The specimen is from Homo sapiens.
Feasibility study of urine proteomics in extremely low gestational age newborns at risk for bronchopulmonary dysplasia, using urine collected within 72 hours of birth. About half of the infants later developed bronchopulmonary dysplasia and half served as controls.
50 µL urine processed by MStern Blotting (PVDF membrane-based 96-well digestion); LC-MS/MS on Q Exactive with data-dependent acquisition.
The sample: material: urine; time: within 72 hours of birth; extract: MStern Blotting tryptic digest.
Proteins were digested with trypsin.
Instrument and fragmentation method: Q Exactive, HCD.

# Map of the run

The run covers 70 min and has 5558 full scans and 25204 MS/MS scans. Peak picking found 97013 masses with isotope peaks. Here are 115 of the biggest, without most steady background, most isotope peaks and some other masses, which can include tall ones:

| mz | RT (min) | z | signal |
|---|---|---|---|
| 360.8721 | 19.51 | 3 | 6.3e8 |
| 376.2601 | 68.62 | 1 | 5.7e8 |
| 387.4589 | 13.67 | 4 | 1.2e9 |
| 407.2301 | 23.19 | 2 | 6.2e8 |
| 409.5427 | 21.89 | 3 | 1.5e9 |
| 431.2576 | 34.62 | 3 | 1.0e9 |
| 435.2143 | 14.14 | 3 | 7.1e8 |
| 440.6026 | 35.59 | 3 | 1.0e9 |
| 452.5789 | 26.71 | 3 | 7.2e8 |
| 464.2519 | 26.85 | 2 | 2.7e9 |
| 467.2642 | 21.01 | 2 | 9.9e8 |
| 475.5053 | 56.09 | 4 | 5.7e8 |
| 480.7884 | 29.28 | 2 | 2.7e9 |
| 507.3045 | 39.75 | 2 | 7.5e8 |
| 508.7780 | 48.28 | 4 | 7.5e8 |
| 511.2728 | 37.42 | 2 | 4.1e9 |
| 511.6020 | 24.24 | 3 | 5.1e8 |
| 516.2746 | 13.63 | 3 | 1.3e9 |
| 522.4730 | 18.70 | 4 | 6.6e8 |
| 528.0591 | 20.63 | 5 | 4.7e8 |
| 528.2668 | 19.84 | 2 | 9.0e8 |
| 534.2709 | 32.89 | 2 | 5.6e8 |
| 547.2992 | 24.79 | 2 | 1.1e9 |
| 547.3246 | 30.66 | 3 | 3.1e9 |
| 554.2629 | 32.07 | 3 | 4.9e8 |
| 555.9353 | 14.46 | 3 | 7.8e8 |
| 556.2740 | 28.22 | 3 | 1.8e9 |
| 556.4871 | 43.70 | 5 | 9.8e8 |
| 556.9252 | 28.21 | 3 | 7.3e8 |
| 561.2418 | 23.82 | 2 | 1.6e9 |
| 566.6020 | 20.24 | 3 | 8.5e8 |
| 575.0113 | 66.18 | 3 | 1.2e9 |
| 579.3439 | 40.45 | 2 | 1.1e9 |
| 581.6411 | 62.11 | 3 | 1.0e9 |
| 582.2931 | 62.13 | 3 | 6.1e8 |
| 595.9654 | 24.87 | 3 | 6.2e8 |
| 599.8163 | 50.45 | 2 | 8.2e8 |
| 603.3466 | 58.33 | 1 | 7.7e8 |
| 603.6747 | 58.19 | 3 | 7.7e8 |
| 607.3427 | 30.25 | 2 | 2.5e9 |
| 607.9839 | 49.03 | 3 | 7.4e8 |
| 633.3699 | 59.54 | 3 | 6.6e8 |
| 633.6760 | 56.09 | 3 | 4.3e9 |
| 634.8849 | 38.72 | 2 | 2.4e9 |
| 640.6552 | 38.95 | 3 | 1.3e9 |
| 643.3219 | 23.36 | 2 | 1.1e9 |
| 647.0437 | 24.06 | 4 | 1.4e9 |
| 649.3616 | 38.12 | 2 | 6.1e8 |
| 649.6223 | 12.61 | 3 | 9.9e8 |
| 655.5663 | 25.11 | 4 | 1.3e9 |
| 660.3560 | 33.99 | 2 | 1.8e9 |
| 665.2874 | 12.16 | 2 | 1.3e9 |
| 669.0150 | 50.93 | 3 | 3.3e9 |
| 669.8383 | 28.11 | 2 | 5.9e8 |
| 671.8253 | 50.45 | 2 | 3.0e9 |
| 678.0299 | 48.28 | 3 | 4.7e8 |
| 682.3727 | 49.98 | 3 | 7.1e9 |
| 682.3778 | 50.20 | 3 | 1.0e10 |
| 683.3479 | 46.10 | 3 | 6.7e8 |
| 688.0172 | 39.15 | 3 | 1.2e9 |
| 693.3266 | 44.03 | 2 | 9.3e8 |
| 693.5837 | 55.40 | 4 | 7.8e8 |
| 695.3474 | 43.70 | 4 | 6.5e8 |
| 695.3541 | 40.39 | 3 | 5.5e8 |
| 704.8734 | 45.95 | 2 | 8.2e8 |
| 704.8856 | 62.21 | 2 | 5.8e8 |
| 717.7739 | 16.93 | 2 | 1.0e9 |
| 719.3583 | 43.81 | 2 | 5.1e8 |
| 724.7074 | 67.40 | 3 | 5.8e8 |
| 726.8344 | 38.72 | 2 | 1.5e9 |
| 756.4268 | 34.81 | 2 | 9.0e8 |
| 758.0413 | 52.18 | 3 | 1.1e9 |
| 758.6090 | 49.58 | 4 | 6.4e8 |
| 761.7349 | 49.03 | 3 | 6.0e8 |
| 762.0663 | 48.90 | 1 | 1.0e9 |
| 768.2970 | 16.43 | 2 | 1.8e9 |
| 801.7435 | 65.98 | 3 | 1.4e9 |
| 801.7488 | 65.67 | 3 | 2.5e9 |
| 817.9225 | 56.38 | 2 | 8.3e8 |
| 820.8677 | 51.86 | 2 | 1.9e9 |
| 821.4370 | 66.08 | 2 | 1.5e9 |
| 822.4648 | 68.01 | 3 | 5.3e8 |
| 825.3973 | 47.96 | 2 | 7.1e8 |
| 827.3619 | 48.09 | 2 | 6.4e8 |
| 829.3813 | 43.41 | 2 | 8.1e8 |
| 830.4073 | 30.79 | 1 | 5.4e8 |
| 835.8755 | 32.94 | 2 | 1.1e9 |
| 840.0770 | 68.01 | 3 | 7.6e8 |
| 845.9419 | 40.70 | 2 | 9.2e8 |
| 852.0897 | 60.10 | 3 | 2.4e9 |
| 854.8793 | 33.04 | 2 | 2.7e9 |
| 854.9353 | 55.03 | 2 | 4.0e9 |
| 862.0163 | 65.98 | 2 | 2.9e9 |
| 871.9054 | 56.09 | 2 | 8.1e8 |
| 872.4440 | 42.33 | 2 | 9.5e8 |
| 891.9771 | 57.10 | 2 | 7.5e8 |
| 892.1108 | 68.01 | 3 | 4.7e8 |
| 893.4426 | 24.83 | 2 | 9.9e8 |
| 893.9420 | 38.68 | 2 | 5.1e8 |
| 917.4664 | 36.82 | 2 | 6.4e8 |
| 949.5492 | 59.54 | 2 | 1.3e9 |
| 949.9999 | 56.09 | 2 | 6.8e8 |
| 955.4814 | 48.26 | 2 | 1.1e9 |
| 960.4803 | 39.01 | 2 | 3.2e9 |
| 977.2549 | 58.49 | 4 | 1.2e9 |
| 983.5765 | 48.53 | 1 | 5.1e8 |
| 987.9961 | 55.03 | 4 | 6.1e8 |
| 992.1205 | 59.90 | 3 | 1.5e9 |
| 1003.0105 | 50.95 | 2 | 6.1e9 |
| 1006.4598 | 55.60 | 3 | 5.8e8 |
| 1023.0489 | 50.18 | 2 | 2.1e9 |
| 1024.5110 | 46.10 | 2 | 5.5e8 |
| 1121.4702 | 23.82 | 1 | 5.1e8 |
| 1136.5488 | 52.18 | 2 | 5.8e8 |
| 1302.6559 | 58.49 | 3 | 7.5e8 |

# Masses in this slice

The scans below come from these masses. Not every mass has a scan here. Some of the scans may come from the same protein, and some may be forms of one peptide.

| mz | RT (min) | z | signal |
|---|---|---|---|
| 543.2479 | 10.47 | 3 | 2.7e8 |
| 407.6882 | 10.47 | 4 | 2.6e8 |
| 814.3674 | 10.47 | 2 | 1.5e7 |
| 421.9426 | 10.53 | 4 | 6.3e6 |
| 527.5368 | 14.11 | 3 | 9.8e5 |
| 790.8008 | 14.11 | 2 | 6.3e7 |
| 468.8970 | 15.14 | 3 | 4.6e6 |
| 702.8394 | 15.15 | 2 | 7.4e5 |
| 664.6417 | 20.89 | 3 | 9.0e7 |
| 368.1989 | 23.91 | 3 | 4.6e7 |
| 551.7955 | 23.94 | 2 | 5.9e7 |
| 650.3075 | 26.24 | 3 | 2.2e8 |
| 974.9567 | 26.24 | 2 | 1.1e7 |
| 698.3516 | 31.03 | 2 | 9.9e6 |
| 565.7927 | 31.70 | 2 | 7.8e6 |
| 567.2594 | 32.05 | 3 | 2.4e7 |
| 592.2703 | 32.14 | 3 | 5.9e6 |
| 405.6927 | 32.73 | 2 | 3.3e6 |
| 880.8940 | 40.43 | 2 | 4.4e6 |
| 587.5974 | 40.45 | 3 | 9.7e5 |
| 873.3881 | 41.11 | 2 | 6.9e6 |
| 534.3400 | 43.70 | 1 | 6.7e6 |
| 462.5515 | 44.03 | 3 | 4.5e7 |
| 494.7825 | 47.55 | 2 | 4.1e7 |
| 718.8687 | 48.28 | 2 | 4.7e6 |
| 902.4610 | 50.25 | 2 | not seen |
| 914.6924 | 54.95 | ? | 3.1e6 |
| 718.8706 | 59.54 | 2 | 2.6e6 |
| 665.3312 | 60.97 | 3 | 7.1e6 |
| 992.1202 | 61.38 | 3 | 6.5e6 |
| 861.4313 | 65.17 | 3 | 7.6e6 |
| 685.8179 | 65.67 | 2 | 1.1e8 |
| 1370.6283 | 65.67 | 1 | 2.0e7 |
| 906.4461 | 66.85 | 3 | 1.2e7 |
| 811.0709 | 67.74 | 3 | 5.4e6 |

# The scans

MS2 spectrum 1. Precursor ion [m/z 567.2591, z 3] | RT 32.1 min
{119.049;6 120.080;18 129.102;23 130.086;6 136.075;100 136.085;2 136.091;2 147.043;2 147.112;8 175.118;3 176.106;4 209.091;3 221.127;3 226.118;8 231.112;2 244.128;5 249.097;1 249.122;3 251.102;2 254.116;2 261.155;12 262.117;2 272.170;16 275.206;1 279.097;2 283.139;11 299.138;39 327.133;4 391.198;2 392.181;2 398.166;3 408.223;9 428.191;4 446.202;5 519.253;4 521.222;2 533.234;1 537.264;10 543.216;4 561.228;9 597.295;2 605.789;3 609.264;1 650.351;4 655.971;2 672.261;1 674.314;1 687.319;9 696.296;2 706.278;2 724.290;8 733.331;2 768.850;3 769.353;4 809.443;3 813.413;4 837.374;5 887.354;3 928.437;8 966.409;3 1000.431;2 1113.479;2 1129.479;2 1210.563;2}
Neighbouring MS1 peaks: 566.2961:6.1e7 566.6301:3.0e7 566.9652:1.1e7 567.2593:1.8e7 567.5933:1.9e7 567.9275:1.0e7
Fragment assignments:
147.112  y(1)
261.155  y(2)
408.223  y(3)
537.264  y(4)
650.351  y(5)
813.413  y(6)
928.437  y(7)
1210.563  y(10)
605.789  y(10)²⁺
687.319  y(11)²⁺
768.850  y(12)²⁺
327.133  b(2)
887.354  b(7)
129.102  y(1)-H2O
130.086  y(1)-NH3
244.128  y(2)-NH3
391.198  y(3)-NH3
519.253  y(4)-H2O
299.138  a(2)
251.102  internal-DY-CO
262.117  internal-FN
279.097  internal-DY
283.139  internal-D[Dehydrated]GK
392.181  internal-DYI
398.166  internal-D[Dehydrated]GKD
446.202  internal-YD[Dehydrated]GK
521.222  internal-DYIE
120.080  imm F
136.075  imm Y
769.353  y(12)²⁺+i
Candidate: YYYD[Dehydrated]GKDYIEFNK, 85%
From: Zinc-alpha-2-glycoprotein (AZGP1, P25311)

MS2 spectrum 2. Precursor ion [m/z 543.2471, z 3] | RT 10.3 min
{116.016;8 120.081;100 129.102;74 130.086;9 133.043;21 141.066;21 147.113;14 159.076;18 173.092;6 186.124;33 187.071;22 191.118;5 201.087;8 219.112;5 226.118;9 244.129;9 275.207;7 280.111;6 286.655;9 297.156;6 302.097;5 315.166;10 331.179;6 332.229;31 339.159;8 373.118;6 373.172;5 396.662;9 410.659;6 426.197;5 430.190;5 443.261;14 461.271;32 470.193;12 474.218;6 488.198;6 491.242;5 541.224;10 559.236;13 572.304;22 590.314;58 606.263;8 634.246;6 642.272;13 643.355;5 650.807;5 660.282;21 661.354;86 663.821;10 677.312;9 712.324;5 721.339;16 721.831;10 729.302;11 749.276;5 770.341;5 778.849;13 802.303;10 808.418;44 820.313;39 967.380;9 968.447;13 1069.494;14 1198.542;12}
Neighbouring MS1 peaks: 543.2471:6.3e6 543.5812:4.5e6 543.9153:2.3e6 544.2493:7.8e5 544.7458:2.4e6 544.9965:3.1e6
Fragment assignments:
147.113  y(1)
275.207  y(2)
332.229  y(3)
461.271  y(4)
590.314  y(5)
661.354  y(6)
331.179  y(6)²⁺
808.418  y(7)
968.447  y(8)
1069.494  y(9)
1198.542  y(10)
663.821  y(11)²⁺
721.339  y(12)²⁺
778.849  y(13)²⁺
187.071  b(2)
302.097  b(3)
430.190  b(4)
559.236  b(5)
660.282  b(6)
820.313  b(7)
410.659  b(7)²⁺
967.380  b(8)
129.102  y(1)-H2O
130.086  y(1)-NH3
443.261  y(4)-H2O
572.304  y(5)-H2O
286.655  y(5)-H2O²⁺
712.324  y(12)-H2O²⁺
770.341  y(13)-NH3²⁺
541.224  b(5)-H2O
642.272  b(6)-H2O
802.303  b(7)-H2O
159.076  a(2)
173.092  internal-AE-CO
186.124  internal-GK
191.118  internal-FA-CO
201.087  internal-AE
219.112  internal-FA
244.129  internal-DK
297.156  internal-EGK-H2O
315.166  internal-EGK
373.172  internal-DKE
474.218  internal-DKET
488.198  internal-DDKE
120.081  imm F
133.043  imm C(cam)
Candidate: ADDKETC[Carbamidomethyl]FAEEGKK, 99%
From: Albumin (ALB, P02768)

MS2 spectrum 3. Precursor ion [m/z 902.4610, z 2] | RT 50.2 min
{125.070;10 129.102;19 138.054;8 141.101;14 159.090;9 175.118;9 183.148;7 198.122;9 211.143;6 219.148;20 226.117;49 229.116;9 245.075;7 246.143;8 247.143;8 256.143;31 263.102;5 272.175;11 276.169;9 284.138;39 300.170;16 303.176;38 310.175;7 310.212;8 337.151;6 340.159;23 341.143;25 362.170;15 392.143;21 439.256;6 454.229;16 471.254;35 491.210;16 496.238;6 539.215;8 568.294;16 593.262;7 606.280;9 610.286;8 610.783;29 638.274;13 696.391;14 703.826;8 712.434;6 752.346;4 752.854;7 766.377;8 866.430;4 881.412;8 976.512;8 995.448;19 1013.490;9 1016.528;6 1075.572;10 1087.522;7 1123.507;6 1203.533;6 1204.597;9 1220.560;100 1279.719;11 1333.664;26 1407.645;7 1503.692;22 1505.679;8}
Fragment assignments:
246.143  y(2)
471.254  y(4)
247.143  b(2)
362.170  b(3)
491.210  b(4)
638.274  b(5)
766.377  b(6)
976.512  b(8)
1075.572  b(9)
1333.664  b(11)
229.116  y(2)-NH3
454.229  y(4)-NH3
219.148  a(2)
610.286  a(5)
310.212  internal-PLV
340.159  internal-PQN
392.143  internal-FDE
439.256  internal-PLVE
539.215  internal-FDEF
568.294  internal-PLVEE
Candidate: VFDEFKPLVEEPQNL, 99%
From: Albumin (ALB, P02768)

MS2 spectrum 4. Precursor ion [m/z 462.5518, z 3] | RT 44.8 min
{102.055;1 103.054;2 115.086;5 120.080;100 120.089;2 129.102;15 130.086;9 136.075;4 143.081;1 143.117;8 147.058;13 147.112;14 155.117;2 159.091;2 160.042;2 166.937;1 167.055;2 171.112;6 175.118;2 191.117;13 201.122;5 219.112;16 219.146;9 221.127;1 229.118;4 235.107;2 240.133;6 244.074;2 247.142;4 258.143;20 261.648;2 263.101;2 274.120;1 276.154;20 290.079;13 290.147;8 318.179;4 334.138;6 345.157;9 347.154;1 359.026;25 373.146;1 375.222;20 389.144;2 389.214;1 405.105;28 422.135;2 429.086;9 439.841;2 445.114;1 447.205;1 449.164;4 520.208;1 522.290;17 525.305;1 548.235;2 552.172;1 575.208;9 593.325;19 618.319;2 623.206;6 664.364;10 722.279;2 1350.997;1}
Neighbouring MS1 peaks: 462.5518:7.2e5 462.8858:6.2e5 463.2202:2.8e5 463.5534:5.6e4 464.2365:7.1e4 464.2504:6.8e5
Fragment assignments:
147.112  y(1)
276.154  y(2)
375.222  y(3)
522.290  y(4)
261.648  y(4)²⁺
593.325  y(5)
664.364  y(6)
345.157  b(3)
575.208  b(5)
722.279  b(6)
129.102  y(1)-H2O
130.086  y(1)-NH3
258.143  y(2)-H2O
115.086  internal-AA-CO
143.081  internal-AA
191.117  internal-FA-CO
201.122  internal-VE-CO
219.112  internal-FA
219.146  internal-FV-CO
229.118  internal-VE
235.107  internal-DF-CO
247.142  internal-FV
263.101  internal-DF
290.147  internal-FAA
318.179  internal-AFV
334.138  internal-DFA
389.214  internal-AAFV
449.164  internal-DDFA
102.055  imm E
120.080  imm F
Candidate: [Carbamyl]-AVMDDFAAFVEK, 70%
From: Albumin (ALB, P02768), if the peptide is right

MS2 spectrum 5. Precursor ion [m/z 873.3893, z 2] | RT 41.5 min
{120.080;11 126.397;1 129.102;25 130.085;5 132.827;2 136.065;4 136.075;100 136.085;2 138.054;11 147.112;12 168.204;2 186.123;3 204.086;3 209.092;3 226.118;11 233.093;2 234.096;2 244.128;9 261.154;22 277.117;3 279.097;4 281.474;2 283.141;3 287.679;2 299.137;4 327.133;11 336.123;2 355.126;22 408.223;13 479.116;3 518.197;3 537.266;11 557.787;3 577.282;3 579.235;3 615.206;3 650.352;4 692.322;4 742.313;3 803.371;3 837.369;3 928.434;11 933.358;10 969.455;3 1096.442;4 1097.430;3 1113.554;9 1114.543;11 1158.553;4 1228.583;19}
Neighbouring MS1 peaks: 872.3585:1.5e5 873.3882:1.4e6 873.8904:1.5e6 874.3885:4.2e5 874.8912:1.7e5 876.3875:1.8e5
Compared with scan 1, the neutral mass is about 46.01 Da heavier. Recurring here: that scan's y(1), y(2), y(3), y(4), y(5) and y(7). Shifted by that mass: that scan's b(7) to 933.358.
Fragment assignments:
147.112  y(1)
261.154  y(2)
408.223  y(3)
537.266  y(4)
650.352  y(5)
928.434  y(7)
1113.554  y(9)
1228.583  y(10)
355.126  b(2)
518.197  b(3)
933.358  b(7)
1096.442  b(8)
129.102  y(1)-H2O
130.085  y(1)-NH3
244.128  y(2)-NH3
615.206  b(4)-H2O
327.133  a(2)
186.123  internal-GK
277.117  internal-EF
279.097  internal-YD
120.080  imm F
136.075  imm Y
Candidate: [Formyl]-YYYDGKDYIEFNK, 85%
From: Zinc-alpha-2-glycoprotein (AZGP1, P25311)

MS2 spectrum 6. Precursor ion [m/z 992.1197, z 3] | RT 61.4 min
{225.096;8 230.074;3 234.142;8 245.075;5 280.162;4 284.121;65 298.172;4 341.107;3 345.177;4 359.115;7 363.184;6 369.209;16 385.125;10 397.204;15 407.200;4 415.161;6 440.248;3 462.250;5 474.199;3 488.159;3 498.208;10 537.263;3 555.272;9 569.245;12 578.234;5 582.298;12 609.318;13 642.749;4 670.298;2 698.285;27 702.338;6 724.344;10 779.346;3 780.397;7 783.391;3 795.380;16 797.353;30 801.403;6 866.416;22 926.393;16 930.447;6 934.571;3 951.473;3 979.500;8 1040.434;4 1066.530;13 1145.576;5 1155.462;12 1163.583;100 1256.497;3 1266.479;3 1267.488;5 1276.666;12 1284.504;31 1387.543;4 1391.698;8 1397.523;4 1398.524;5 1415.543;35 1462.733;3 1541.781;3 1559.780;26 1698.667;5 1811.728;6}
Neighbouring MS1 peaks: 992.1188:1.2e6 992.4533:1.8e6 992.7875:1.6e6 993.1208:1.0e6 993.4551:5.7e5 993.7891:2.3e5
Fragment assignments:
234.142  y(2)
363.184  y(3)
462.250  y(4)
609.318  y(5)
724.344  y(6)
795.380  y(7)
866.416  y(8)
979.500  y(9)
1066.530  y(10)
1163.583  y(11)
582.298  y(11)²⁺
1276.666  y(12)
1391.698  y(13)
1462.733  y(14)
1559.780  y(15)
780.397  y(15)²⁺
225.096  b(2)
385.125  b(3)
498.208  b(4)
569.245  b(5)
698.285  b(6)
797.353  b(7)
926.393  b(8)
1040.434  b(9)
1155.462  b(10)
578.234  b(10)²⁺
1284.504  b(11)
642.749  b(11)²⁺
1415.543  b(12)
1698.667  b(15)
1811.728  b(16)
345.177  y(3)-H2O
1145.576  y(11)-H2O
1541.781  y(15)-H2O
779.346  b(7)-H2O
1267.488  b(11)-NH3
1397.523  b(12)-H2O
1398.524  b(12)-NH3
1387.543  a(12)
230.074  internal-ND
245.075  internal-DE
280.162  internal-LPS-H2O
284.121  internal-PAD
298.172  internal-LPS
341.107  internal-END-H2O
359.115  internal-END
369.209  internal-PSLA
397.204  internal-PADL
415.161  internal-MPAD
440.248  internal-PSLAA
474.199  internal-C[Carbamidomethyl]IAE
488.159  internal-ENDE
555.272  internal-PSLAAD
Candidate: SHC[Carbamidomethyl]IAEVENDEMPADLPSLAADFVESK, 99%
From: Albumin (ALB, P02768)

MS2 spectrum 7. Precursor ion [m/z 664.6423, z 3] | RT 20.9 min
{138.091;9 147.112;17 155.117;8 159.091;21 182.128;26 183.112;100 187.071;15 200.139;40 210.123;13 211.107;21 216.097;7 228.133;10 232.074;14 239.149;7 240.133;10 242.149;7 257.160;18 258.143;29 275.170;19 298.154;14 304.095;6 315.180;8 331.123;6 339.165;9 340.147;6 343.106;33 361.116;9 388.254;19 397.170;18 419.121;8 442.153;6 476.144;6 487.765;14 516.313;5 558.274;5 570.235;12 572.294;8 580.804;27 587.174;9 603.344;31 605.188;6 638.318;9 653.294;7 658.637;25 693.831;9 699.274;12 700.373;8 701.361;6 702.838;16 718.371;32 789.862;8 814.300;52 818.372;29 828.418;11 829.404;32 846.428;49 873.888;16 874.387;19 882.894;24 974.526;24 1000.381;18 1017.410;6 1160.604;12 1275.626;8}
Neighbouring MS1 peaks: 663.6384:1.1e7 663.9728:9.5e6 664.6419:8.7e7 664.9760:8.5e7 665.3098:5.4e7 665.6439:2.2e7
Fragment assignments: none
Candidate: unknown

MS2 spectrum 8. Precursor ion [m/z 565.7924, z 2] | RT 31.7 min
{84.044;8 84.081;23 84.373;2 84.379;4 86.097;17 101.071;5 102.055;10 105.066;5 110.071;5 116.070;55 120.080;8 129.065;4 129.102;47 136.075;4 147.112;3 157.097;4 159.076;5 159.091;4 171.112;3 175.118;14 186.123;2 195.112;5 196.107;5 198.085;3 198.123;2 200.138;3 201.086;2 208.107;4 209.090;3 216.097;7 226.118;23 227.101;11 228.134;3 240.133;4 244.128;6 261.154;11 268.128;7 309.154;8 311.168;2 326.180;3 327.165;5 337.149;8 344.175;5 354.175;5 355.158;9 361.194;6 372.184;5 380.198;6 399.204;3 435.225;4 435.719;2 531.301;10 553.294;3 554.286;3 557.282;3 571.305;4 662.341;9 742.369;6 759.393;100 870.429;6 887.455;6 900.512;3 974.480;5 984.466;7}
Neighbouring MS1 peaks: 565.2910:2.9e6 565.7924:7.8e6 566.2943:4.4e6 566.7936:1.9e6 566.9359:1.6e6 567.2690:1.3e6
Fragment assignments:
175.118  y(1)
361.194  y(2)
531.301  y(4)
662.341  y(5)
759.393  y(6)
380.198  y(6)²⁺
887.455  y(7)
974.480  y(8)
157.097  b(1)
244.128  b(2)
372.184  b(3)
344.175  y(2)-NH3
742.369  y(6)-NH3
870.429  y(7)-NH3
435.719  y(7)-NH3²⁺
226.118  b(2)-H2O
227.101  b(2)-NH3
354.175  b(3)-H2O
355.158  b(3)-NH3
129.102  a(1)
557.282  precursor-NH3²⁺
171.112  internal-GL
198.085  internal-SQ-H2O
216.097  internal-SQ
399.204  internal-PMGL
84.044  imm Q-NH3
84.081  imm K-NH3
86.097  imm L/I
101.071  imm Q
159.091  imm W
Candidate: [Formyl]-KSQPMGLWR, 70% / KS[Formyl]QPMGLWR, 15% / K[Formyl]SQPMGLWR, 5%
Positional isomers that this scan does not fully resolve.
From: Zinc-alpha-2-glycoprotein (AZGP1, P25311)

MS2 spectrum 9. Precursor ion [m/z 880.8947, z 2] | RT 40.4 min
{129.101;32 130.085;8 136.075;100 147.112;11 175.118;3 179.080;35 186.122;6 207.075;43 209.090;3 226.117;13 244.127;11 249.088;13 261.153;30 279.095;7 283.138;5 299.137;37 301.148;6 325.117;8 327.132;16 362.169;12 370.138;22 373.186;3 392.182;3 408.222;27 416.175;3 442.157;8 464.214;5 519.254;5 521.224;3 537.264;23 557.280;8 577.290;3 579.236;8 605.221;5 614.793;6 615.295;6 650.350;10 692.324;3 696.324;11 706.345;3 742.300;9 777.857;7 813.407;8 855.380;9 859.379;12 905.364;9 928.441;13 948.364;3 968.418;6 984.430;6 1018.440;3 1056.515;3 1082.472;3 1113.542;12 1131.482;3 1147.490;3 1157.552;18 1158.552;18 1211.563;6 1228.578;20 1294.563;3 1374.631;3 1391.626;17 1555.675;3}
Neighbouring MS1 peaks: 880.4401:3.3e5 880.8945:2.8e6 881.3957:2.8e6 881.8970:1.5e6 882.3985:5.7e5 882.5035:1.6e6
Against scan 5, this peptide measures about 15.01 Da heavier. Recurring here: scan 5's y(1), y(2), y(3), y(4), y(5), y(7), y(9) and y(10). Shifted by that mass: that scan's b(2) to 370.138, b(7) to 948.364.
Fragment assignments:
147.112  y(1)
261.153  y(2)
408.222  y(3)
537.264  y(4)
650.350  y(5)
813.407  y(6)
928.441  y(7)
1056.515  y(8)
1113.542  y(9)
557.280  y(9)²⁺
1228.578  y(10)
614.793  y(10)²⁺
1391.626  y(11)
696.324  y(11)²⁺
777.857  y(12)²⁺
207.075  b(1)
370.138  b(2)
948.364  b(7)
129.101  y(1)-H2O
130.085  y(1)-NH3
244.127  y(2)-NH3
519.254  y(4)-H2O
1211.563  y(10)-NH3
1374.631  y(11)-NH3
742.300  b(11)-NH3²⁺
179.080  a(1)
186.122  internal-GK
279.095  internal-YD
299.137  internal-YY-CO
301.148  internal-DGK
327.132  internal-YY
392.182  internal-DYI
416.175  internal-DGKD
442.157  internal-YYD
464.214  internal-YDGK
521.224  internal-DYIE
136.075  imm Y
615.295  y(10)²⁺+i
Candidate: [Carbamyl]-YYYDGKDYIEFNK, 85%
From: Zinc-alpha-2-glycoprotein (AZGP1, P25311)

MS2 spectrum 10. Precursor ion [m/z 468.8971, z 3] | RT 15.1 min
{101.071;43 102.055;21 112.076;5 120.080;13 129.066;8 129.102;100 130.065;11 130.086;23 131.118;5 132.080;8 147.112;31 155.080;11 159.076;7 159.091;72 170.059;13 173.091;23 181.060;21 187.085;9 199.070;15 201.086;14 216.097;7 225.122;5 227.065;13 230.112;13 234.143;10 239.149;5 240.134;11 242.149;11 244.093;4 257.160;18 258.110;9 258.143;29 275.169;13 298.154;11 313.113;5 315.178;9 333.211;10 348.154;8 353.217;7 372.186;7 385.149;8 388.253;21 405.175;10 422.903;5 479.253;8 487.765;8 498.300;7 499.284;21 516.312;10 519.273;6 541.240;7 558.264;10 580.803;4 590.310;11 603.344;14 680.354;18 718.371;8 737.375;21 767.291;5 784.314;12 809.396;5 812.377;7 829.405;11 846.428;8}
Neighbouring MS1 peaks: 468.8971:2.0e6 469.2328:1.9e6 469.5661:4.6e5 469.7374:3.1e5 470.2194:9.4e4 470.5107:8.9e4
Fragment assignments:
147.112  y(1)
275.169  y(2)
388.253  y(3)
516.312  y(4)
603.344  y(5)
718.371  y(6)
846.428  y(7)
487.765  y(8)²⁺
580.803  y(9)²⁺
129.102  y(1)-H2O
130.086  y(1)-NH3
257.160  y(2)-H2O
258.143  y(2)-NH3
498.300  y(4)-H2O
499.284  y(4)-NH3
829.405  y(7)-NH3
479.253  y(8)-NH3²⁺
227.065  b(2)-H2O
541.240  b(4)-H2O
102.055  a(1)
372.186  internal-KQD
558.264  internal-DWKQ
101.071  imm Q
159.091  imm W
Candidate: EDWKQDSQLQK, 99%
From: Zinc-alpha-2-glycoprotein (AZGP1, P25311)

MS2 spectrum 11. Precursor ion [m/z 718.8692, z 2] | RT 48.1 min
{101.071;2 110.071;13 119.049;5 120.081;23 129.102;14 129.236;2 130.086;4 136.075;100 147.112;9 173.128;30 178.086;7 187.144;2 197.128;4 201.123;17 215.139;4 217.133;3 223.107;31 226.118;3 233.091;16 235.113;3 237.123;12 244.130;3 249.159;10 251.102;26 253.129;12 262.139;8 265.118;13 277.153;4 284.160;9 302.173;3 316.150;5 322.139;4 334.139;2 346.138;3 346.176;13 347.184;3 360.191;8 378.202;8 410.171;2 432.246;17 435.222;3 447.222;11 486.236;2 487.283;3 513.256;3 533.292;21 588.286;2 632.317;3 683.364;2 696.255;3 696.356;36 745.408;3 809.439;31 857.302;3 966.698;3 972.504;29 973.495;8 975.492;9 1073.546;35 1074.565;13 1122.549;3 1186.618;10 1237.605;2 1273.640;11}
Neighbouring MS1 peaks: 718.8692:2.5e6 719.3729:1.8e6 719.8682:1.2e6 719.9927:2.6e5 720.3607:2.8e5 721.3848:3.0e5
Fragment assignments:
147.112  y(1)
262.139  y(2)
432.246  y(4)
533.292  y(5)
696.356  y(6)
809.439  y(7)
972.504  y(8)
1073.546  y(9)
251.102  b(2)
129.102  y(1)-H2O
130.086  y(1)-NH3
244.130  y(2)-H2O
233.091  b(2)-H2O
346.176  b(3)-H2O
447.222  b(4)-H2O
223.107  a(2)
173.128  internal-SL-CO
187.144  internal-LT-CO
197.128  internal-LT-H2O
201.123  internal-SL
215.139  internal-LT
237.123  internal-TY-CO
249.159  internal-YI-CO
265.118  internal-TY
277.153  internal-YI
284.160  internal-SLT-H2O
302.173  internal-SLT
322.139  internal-YTG
360.191  internal-LTY-H2O
378.202  internal-LTY
435.222  internal-IYTG
136.075  imm Y
Candidate: YSLTYIYTGLS[Formyl]K, 90%
From: Zinc-alpha-2-glycoprotein (AZGP1, P25311)

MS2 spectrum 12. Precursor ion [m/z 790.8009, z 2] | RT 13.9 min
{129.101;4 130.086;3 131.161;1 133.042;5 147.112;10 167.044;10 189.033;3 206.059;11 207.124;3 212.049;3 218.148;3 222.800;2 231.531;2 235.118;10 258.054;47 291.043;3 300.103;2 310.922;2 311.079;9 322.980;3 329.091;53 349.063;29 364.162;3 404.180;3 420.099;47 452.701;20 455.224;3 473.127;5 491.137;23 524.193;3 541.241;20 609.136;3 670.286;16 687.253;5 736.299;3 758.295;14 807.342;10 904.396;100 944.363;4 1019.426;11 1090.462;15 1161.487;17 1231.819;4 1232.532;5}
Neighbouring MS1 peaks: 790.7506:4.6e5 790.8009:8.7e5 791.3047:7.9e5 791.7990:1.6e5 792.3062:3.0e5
Fragment assignments:
147.112  y(1)
218.148  y(2)
541.241  y(4)
670.286  y(5)
807.342  y(6)
404.180  y(6)²⁺
904.396  y(7)
452.701  y(7)²⁺
1019.426  y(8)
1090.462  y(9)
1161.487  y(10)
1232.532  y(11)
189.033  b(1)
349.063  b(2)
420.099  b(3)
491.137  b(4)
129.101  y(1)-H2O
130.086  y(1)-NH3
473.127  b(4)-H2O
207.124  internal-PH-CO
235.118  internal-PH
364.162  internal-PHE
524.193  internal-PHEC[Carbamidomethyl]
687.253  internal-PHEC[Carbamidomethyl]Y
758.295  internal-PHEC[Carbamidomethyl]YA
133.042  imm C(cam)
Candidate: [Formyl]-C[Carbamidomethyl]C[Carbamidomethyl]AAADPHEC[Carbamidomethyl]YAK, 90%
From: Albumin (ALB, P02768)

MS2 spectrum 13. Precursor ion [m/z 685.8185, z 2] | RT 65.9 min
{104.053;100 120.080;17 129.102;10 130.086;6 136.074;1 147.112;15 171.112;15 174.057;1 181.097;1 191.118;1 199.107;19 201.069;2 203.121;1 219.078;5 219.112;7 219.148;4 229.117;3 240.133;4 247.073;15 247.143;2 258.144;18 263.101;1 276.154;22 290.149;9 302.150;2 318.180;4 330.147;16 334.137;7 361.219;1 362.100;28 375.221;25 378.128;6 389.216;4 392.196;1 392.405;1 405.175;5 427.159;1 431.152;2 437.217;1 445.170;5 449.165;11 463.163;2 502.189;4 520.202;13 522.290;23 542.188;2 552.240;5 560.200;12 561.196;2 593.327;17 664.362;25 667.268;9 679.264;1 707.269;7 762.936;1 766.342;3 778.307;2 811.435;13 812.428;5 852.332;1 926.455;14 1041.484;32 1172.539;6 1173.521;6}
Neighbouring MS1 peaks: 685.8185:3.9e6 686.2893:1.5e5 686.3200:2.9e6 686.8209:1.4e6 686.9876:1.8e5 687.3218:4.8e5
Fragment assignments:
147.112  y(1)
276.154  y(2)
375.221  y(3)
522.290  y(4)
593.327  y(5)
664.362  y(6)
811.435  y(7)
926.455  y(8)
1041.484  y(9)
199.107  b(2)
330.147  b(3)
445.170  b(4)
560.200  b(5)
707.269  b(6)
778.307  b(7)
129.102  y(1)-H2O
130.086  y(1)-NH3
258.144  y(2)-H2O
181.097  b(2)-H2O
427.159  b(4)-H2O
542.188  b(5)-H2O
171.112  a(2)
302.150  a(3)
191.118  internal-FA-CO
219.078  internal-MD-CO
219.112  internal-FA
219.148  internal-FV-CO
229.117  internal-VE
247.073  internal-MD
247.143  internal-FV
263.101  internal-DF
290.149  internal-FAA
318.180  internal-AFV
334.137  internal-DFA
362.100  internal-MDD
378.128  internal-DDF
389.216  internal-AAFV
405.175  internal-DFAA
437.217  internal-FAAF
449.165  internal-DDFA
104.053  imm M
120.080  imm F
Candidate: [Formyl]-AVMDDFAAFVEK, 90%
From: Albumin (ALB, P02768)

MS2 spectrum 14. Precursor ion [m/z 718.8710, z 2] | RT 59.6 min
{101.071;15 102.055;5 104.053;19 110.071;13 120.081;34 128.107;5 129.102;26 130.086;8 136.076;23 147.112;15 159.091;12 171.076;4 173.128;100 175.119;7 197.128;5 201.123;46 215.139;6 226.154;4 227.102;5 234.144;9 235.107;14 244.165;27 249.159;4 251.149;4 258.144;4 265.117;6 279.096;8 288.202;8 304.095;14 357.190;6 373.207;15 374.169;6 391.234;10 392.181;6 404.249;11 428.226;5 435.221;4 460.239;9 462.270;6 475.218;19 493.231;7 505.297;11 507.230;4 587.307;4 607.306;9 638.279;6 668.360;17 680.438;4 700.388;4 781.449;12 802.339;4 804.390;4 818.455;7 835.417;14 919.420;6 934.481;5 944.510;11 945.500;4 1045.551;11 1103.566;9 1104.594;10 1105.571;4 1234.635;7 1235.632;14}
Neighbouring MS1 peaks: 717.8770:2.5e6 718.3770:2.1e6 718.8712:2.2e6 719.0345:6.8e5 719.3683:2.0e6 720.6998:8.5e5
Fragment assignments:
147.112  y(1)
234.144  y(2)
404.249  y(4)
505.297  y(5)
668.360  y(6)
781.449  y(7)
944.510  y(8)
1045.551  y(9)
279.096  b(2)
392.181  b(3)
493.231  b(4)
129.102  y(1)-H2O
130.086  y(1)-NH3
374.169  b(3)-H2O
475.218  b(4)-H2O
638.279  b(5)-H2O
258.144  internal-GLS
435.221  internal-IYTG
136.076  imm Y
Candidate: [Formyl]-YSLTYIYTGLSK, 80% / YS[Formyl]LTYIYTGLSK, 10%
Positional isomers that this scan does not fully resolve.
From: Zinc-alpha-2-glycoprotein (AZGP1, P25311)

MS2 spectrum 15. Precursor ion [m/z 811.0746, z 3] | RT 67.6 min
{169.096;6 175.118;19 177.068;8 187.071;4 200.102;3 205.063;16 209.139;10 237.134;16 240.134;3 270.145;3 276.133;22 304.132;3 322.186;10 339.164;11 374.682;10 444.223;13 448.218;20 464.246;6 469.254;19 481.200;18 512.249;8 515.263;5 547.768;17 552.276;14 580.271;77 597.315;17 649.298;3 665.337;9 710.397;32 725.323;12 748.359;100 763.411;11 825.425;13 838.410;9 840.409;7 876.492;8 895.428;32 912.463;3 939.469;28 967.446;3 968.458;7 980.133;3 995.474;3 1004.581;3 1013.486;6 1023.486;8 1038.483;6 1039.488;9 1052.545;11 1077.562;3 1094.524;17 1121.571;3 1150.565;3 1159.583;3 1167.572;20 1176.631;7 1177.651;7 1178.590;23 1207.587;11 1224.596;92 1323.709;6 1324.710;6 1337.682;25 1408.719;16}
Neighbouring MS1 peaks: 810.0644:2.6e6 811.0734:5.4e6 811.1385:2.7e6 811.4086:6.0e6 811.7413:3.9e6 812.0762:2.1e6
Fragment assignments:
175.118  y(1)
322.186  y(2)
469.254  y(3)
597.315  y(4)
710.397  y(5)
825.425  y(6)
939.469  y(7)
1052.545  y(8)
1167.572  y(9)
1224.596  y(10)
1337.682  y(11)
1408.719  y(12)
237.134  b(2)
481.200  b(4)
580.271  b(5)
339.164  b(6)²⁺
748.359  b(7)
374.682  b(7)²⁺
895.428  b(8)
448.218  b(8)²⁺
1023.486  b(9)
512.249  b(9)²⁺
1094.524  b(10)
547.768  b(10)²⁺
209.139  a(2)
552.276  a(5)
169.096  internal-PA
200.102  internal-QA
276.133  internal-FQ
444.223  internal-PAFQ
515.263  internal-PAFQA
Candidate: HVEDVPAFQALGS[Formyl]LNDLQFFR, 90%
From: Zinc-alpha-2-glycoprotein (AZGP1, P25311)

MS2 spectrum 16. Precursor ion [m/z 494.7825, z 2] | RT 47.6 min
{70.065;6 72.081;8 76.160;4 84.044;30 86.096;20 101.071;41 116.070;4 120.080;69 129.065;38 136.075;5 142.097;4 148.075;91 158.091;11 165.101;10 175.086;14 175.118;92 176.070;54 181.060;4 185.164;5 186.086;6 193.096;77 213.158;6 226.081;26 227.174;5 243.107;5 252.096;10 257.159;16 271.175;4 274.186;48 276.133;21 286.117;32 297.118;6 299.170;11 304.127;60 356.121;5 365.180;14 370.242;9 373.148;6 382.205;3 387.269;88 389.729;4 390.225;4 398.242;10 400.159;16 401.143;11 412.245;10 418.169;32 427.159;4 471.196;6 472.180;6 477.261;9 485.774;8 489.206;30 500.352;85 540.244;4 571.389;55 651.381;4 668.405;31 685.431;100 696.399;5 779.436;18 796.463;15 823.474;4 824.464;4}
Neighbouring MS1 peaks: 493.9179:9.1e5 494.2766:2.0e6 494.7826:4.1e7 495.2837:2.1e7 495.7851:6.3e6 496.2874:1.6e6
Fragment assignments:
175.118  y(1)
274.186  y(2)
387.269  y(3)
500.352  y(4)
571.389  y(5)
685.431  y(6)
176.070  b(1)
304.127  b(2)
418.169  b(3)
489.206  b(4)
158.091  y(1)-NH3
257.159  y(2)-NH3
370.242  y(3)-NH3
668.405  y(6)-NH3
796.463  y(7)-NH3
286.117  b(2)-H2O
400.159  b(3)-H2O
401.143  b(3)-NH3
471.196  b(4)-H2O
472.180  b(4)-NH3
148.075  a(1)
276.133  a(2)
485.774  precursor-H2O²⁺
185.164  internal-LV-CO
186.086  internal-NA
213.158  internal-LV
227.174  internal-LL
243.107  internal-QN
299.170  internal-NAL
72.081  imm V
84.044  imm Q-NH3
86.096  imm L/I
101.071  imm Q
120.080  imm F
Candidate: [Formyl]-FQNALLVR, 45% / [Formyl]-FQNALIVR, 45%
The sequence fits with Ile and with Leu.
From: Albumin (ALB, P02768)

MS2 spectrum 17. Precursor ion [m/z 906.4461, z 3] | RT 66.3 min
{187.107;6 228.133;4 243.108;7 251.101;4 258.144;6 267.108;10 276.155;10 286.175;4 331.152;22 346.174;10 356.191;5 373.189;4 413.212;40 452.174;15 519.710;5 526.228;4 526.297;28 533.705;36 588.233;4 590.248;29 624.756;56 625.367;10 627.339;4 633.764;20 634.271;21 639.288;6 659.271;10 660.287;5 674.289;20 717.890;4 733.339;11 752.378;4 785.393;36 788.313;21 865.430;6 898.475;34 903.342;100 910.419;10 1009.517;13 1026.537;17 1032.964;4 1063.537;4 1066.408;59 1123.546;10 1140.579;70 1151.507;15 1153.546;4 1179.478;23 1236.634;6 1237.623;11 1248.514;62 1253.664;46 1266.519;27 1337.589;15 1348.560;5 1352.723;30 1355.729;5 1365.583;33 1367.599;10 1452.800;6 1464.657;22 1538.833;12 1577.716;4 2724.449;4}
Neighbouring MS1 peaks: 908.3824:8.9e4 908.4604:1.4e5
Fragment assignments:
276.155  y(2)
413.212  y(3)
526.297  y(4)
625.367  y(5)
785.393  y(6)
898.475  y(7)
1026.537  y(8)
1140.579  y(9)
1253.664  y(10)
627.339  y(10)²⁺
1352.723  y(11)
1538.833  y(13)
331.152  b(2)
588.233  b(4)
659.271  b(5)
788.313  b(6)
903.342  b(7)
452.174  b(7)²⁺
1066.408  b(8)
533.705  b(8)²⁺
1179.478  b(9)
590.248  b(9)²⁺
1266.519  b(10)
633.764  b(10)²⁺
1365.583  b(11)
1464.657  b(12)
910.419  b(15)²⁺
258.144  y(2)-H2O
1009.517  y(8)-NH3
1123.546  y(9)-NH3
1236.634  y(10)-NH3
717.890  y(12)-NH3²⁺
1248.514  b(10)-H2O
624.756  b(10)-H2O²⁺
1348.560  b(11)-NH3
674.289  b(11)-H2O²⁺
1337.589  a(11)
187.107  internal-SV
228.133  internal-LN
243.108  internal-NQ
267.108  internal-HE
286.175  internal-SVV
356.191  internal-LNQ
373.189  internal-LC[Carbamidomethyl]V
634.271  b(10)²⁺+i
Candidate: [Carbamyl]-RMPC[Carbamidomethyl]AEDYLSVVLNQLC[Carbamidomethyl]VLHEK, 55%
From: Albumin (ALB, P02768), if the peptide is right

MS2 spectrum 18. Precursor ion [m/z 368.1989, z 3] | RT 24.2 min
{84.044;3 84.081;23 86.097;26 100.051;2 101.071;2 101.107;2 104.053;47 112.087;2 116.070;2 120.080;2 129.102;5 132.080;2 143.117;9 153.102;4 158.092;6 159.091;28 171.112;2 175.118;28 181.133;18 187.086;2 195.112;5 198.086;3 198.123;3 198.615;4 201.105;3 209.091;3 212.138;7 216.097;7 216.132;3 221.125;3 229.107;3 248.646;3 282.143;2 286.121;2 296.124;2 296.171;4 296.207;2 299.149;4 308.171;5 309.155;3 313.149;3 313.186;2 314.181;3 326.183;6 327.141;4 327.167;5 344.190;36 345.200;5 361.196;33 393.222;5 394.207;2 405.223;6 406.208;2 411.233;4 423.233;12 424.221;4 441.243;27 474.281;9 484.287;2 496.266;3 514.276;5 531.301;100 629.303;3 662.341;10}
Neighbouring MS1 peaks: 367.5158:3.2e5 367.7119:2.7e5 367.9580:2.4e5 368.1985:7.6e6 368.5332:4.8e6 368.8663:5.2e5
Fragment assignments:
175.118  y(1)
361.196  y(2)
474.281  y(3)
531.301  y(4)
662.341  y(5)
216.132  b(2)
344.190  b(3)
441.243  b(4)
221.125  b(4)²⁺
629.303  b(6)
158.092  y(1)-NH3
514.276  y(4)-NH3
198.123  b(2)-H2O
326.183  b(3)-H2O
327.167  b(3)-NH3
423.233  b(4)-H2O
424.221  b(4)-NH3
101.107  a(1)
143.117  internal-GL-CO
171.112  internal-GL
198.086  internal-SQ-H2O
216.097  internal-SQ
286.121  internal-PMG
313.149  internal-SQP
84.044  imm Q-NH3
84.081  imm K-NH3
86.097  imm L/I
101.071  imm Q
104.053  imm M
112.087  imm R-NH3
159.091  imm W
Candidate: KSQPMGLWR, 99%
From: Zinc-alpha-2-glycoprotein (AZGP1, P25311)

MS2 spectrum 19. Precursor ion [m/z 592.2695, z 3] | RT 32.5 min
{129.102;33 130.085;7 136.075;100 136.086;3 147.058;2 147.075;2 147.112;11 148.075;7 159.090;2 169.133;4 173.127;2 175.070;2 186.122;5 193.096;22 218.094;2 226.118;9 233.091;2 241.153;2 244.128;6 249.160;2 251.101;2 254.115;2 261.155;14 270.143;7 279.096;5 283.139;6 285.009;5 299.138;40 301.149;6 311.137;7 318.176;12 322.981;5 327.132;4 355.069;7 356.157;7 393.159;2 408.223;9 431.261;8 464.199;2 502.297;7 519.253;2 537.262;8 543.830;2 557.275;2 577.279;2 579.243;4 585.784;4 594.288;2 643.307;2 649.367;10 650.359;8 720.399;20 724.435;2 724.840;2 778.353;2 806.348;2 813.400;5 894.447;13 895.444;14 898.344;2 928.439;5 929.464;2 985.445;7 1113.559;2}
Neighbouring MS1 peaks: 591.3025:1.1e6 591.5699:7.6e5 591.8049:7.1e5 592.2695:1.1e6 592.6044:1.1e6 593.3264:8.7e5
Fragment assignments:
147.112  y(1)
261.155  y(2)
408.223  y(3)
537.262  y(4)
650.359  y(5)
813.400  y(6)
928.439  y(7)
1113.559  y(9)
557.275  y(9)²⁺
643.307  y(10)²⁺
724.840  y(11)²⁺
327.132  b(2)
129.102  y(1)-H2O
130.085  y(1)-NH3
244.128  y(2)-NH3
519.253  y(4)-H2O
806.348  b(12)-NH3²⁺
299.138  a(2)
186.122  internal-GK
251.101  internal-DY-CO
279.096  internal-DY
301.149  internal-GKD
136.075  imm Y
Candidate: YYYD[Carbamidomethyl]GKDYIEFNK, 30% / YYYDGKD[Carbamidomethyl]YIEFNK, 25% / YYYDGK[Carbamidomethyl]DYIEFNK, 15%
Positional isomers that this scan does not fully resolve.
From: Zinc-alpha-2-glycoprotein (AZGP1, P25311), if the peptide is right

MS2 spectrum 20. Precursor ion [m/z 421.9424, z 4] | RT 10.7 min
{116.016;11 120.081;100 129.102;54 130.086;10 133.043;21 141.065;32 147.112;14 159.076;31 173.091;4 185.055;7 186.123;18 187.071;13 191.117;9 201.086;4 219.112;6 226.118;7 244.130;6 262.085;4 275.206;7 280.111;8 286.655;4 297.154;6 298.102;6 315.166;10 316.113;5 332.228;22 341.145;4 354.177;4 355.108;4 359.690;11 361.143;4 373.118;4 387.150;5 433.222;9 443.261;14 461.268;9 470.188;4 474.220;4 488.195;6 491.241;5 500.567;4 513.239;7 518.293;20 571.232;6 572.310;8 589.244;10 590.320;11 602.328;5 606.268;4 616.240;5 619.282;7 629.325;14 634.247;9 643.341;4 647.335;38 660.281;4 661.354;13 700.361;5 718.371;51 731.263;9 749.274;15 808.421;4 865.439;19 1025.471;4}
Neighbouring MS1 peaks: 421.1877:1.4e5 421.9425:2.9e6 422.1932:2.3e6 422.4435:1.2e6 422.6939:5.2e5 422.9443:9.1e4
Relative to scan 2, the neutral mass is about 57.02 Da heavier. The peaks in common include that scan's b(2), b(6), y(1), y(2), y(3) and y(4). Moved by the same mass, divided by the ion's charge: that scan's y(5) to 647.335, y(6) to 718.371, y(6)²⁺ to 359.690, y(7) to 865.439, y(8) to 1025.471.
Fragment assignments:
147.112  y(1)
275.206  y(2)
332.228  y(3)
461.268  y(4)
647.335  y(5)
718.371  y(6)
359.690  y(6)²⁺
865.439  y(7)
433.222  y(7)²⁺
1025.471  y(8)
513.239  y(8)²⁺
187.071  b(2)
660.281  b(6)
129.102  y(1)-H2O
130.086  y(1)-NH3
443.261  y(4)-H2O
629.325  y(5)-H2O
315.166  y(5)-H2O²⁺
700.361  y(6)-H2O
619.282  y(10)-H2O²⁺
159.076  a(2)
186.123  internal-GK
191.117  internal-FA-CO
219.112  internal-FA
244.130  internal-DK
262.085  internal-TC[Carbamidomethyl]
298.102  internal-E[Carbamidomethyl]E-H2O
316.113  internal-E[Carbamidomethyl]E
387.150  internal-AE[Carbamidomethyl]E
474.220  internal-DKET
488.195  internal-DDKE
120.081  imm F
133.043  imm C(cam)
Candidate: ADDKETC[Carbamidomethyl]FAE[Carbamidomethyl]EGKK, 60% / ADDKETC[Carbamidomethyl]FAEE[Carbamidomethyl]GKK, 15%
Positional isomers that this scan does not fully resolve.
From: Albumin (ALB, P02768), if the peptide is right

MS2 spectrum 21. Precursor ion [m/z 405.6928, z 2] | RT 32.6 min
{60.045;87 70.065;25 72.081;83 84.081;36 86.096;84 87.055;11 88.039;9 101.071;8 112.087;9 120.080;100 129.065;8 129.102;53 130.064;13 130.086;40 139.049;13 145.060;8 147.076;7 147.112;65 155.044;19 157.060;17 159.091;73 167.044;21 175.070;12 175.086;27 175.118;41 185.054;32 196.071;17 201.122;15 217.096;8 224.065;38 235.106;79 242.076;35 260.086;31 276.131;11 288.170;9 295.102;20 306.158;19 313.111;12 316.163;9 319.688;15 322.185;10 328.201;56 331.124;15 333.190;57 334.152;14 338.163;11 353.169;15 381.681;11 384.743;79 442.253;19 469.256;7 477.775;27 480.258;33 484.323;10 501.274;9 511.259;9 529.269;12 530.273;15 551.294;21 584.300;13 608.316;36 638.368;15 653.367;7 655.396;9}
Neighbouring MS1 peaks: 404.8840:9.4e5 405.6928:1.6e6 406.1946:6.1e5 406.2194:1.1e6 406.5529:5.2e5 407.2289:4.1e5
Fragment assignments:
147.112  y(1)
333.190  y(2)
480.258  y(3)
551.294  y(4)
608.316  y(5)
260.086  b(3)
331.124  b(4)
129.102  y(1)-H2O
130.086  y(1)-NH3
316.163  y(2)-NH3
185.054  b(2)-H2O
242.076  b(3)-H2O
313.111  b(4)-H2O
88.039  a(1)
175.070  a(2)
276.131  internal-GAF
60.045  imm S
84.081  imm K-NH3
120.080  imm F
159.091  imm W
Candidate: [Formyl]-SSGAFWK, 80% / SS[Formyl]GAFWK, 5%
Positional isomers that this scan does not fully resolve.
From: Zinc-alpha-2-glycoprotein (AZGP1, P25311)

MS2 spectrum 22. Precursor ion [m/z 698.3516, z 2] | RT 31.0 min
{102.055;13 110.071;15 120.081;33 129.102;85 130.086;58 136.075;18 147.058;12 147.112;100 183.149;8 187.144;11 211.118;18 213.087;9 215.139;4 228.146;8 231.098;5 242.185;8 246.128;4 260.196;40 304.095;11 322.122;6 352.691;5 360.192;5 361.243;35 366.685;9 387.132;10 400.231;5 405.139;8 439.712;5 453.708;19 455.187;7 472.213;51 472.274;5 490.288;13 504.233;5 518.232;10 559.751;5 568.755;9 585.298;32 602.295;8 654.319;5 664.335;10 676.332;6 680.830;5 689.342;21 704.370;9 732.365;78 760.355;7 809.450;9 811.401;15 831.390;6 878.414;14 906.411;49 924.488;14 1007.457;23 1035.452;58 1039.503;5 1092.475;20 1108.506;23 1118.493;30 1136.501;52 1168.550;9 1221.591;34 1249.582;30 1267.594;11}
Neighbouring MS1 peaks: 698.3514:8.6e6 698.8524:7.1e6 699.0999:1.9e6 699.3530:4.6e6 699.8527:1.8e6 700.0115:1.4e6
Fragment assignments: none
Candidate: unassigned

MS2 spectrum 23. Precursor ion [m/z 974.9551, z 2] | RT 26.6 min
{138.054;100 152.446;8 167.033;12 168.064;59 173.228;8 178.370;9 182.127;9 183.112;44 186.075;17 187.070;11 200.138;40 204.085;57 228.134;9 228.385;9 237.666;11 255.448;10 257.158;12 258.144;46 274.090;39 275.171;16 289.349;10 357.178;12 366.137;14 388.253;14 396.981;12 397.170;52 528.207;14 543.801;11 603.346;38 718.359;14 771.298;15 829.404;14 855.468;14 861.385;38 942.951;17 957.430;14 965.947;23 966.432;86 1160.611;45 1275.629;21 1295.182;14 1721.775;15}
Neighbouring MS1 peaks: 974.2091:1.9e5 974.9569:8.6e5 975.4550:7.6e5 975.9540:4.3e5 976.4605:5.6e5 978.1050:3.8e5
Against scan 10, the neutral mass is about 544.23 Da heavier. The peaks in common include scan 10's y(2), y(3) and y(5).
Fragment assignments:
275.171  y(2)
388.253  y(3)
603.346  y(5)
1160.611  y(9)
1275.629  y(10)
1721.775  y(14)
861.385  y(14)²⁺
228.134  b(2)
357.178  b(3)
257.158  y(2)-H2O
258.144  y(2)-NH3
829.404  y(7)-NH3
397.170  b(4)-NH3
528.207  b(5)-NH3
771.298  b(7)-H2O
200.138  a(2)
965.947  precursor-H2O²⁺
966.432  precursor-NH3²⁺
187.070  internal-EG
Candidate: QVEGMEDWKQDSQLQK, 99%
From: Zinc-alpha-2-glycoprotein (AZGP1, P25311)

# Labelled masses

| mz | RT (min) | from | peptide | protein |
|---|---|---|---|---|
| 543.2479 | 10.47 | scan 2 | ADDKETC[Carbamidomethyl]FAEEGKK | ALB |
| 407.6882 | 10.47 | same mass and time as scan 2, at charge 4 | ADDKETC[Carbamidomethyl]FAEEGKK | ALB |
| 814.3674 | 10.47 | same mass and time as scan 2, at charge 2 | ADDKETC[Carbamidomethyl]FAEEGKK | ALB |
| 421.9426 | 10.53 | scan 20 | ADDKETC[Carbamidomethyl]FAE[Carbamidomethyl]EGKK (uncertain) | ALB, if the peptide is right |
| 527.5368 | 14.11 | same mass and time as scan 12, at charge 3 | [Formyl]-C[Carbamidomethyl]C[Carbamidomethyl]AAADPHEC[Carbamidomethyl]YAK | ALB |
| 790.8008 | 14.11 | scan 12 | [Formyl]-C[Carbamidomethyl]C[Carbamidomethyl]AAADPHEC[Carbamidomethyl]YAK | ALB |
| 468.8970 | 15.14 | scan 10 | EDWKQDSQLQK | AZGP1 |
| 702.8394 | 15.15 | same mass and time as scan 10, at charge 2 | EDWKQDSQLQK | AZGP1 |
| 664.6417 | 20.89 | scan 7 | no label | - |
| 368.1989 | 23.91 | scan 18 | KSQPMGLWR | AZGP1 |
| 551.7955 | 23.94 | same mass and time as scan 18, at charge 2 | KSQPMGLWR | AZGP1 |
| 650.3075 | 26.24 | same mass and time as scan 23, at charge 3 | QVEGMEDWKQDSQLQK | AZGP1 |
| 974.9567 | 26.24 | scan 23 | QVEGMEDWKQDSQLQK | AZGP1 |
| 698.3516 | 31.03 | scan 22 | no label | - |
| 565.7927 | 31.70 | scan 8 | [Formyl]-KSQPMGLWR (site uncertain) | AZGP1 |
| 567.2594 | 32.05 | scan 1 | YYYD[Dehydrated]GKDYIEFNK | AZGP1 |
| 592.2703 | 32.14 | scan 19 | YYYD[Carbamidomethyl]GKDYIEFNK (only a guess) | AZGP1, if the peptide is right |
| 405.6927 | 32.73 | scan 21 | [Formyl]-SSGAFWK (site uncertain) | AZGP1 |
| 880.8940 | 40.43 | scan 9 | [Carbamyl]-YYYDGKDYIEFNK | AZGP1 |
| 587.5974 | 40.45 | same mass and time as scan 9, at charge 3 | [Carbamyl]-YYYDGKDYIEFNK | AZGP1 |
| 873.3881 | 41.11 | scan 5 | [Formyl]-YYYDGKDYIEFNK | AZGP1 |
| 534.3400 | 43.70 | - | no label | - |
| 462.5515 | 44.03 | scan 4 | [Carbamyl]-AVMDDFAAFVEK (uncertain) | ALB, if the peptide is right |
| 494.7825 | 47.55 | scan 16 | [Formyl]-FQNALLVR (I or L uncertain) | ALB |
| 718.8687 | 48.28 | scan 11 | YSLTYIYTGLS[Formyl]K | AZGP1 |
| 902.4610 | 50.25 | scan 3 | VFDEFKPLVEEPQNL | ALB |
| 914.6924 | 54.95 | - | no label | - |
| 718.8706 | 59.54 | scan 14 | [Formyl]-YSLTYIYTGLSK (site uncertain) | AZGP1 |
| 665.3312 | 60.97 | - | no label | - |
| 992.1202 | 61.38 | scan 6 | SHC[Carbamidomethyl]IAEVENDEMPADLPSLAADFVESK | ALB |
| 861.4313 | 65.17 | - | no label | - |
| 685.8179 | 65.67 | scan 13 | [Formyl]-AVMDDFAAFVEK | ALB |
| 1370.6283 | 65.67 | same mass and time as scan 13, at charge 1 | [Formyl]-AVMDDFAAFVEK | ALB |
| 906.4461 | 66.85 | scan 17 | [Carbamyl]-RMPC[Carbamidomethyl]AEDYLSVVLNQLC[Carbamidomethyl]VLHEK (uncertain) | ALB, if the peptide is right |
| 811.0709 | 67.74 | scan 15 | HVEDVPAFQALGS[Formyl]LNDLQFFR | AZGP1 |

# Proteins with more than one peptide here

- Scans 1, 5, 8, 9, 10, 11, 14, 15, 18, 21 and 23: 7 peptides of Zinc-alpha-2-glycoprotein (AZGP1, P25311). These scans cover residues 28-60, 67-91 and 130-149 of its 298 residues. Scan 19 may belong here too.
- Scans 2, 3, 6, 12, 13 and 16: 6 peptides of Albumin (ALB, P02768). These scans cover residues 311-337, 384-411, 427-434, 570-581 and 585-598 of its 609 residues. Scans 4, 17 and 20 may belong here too.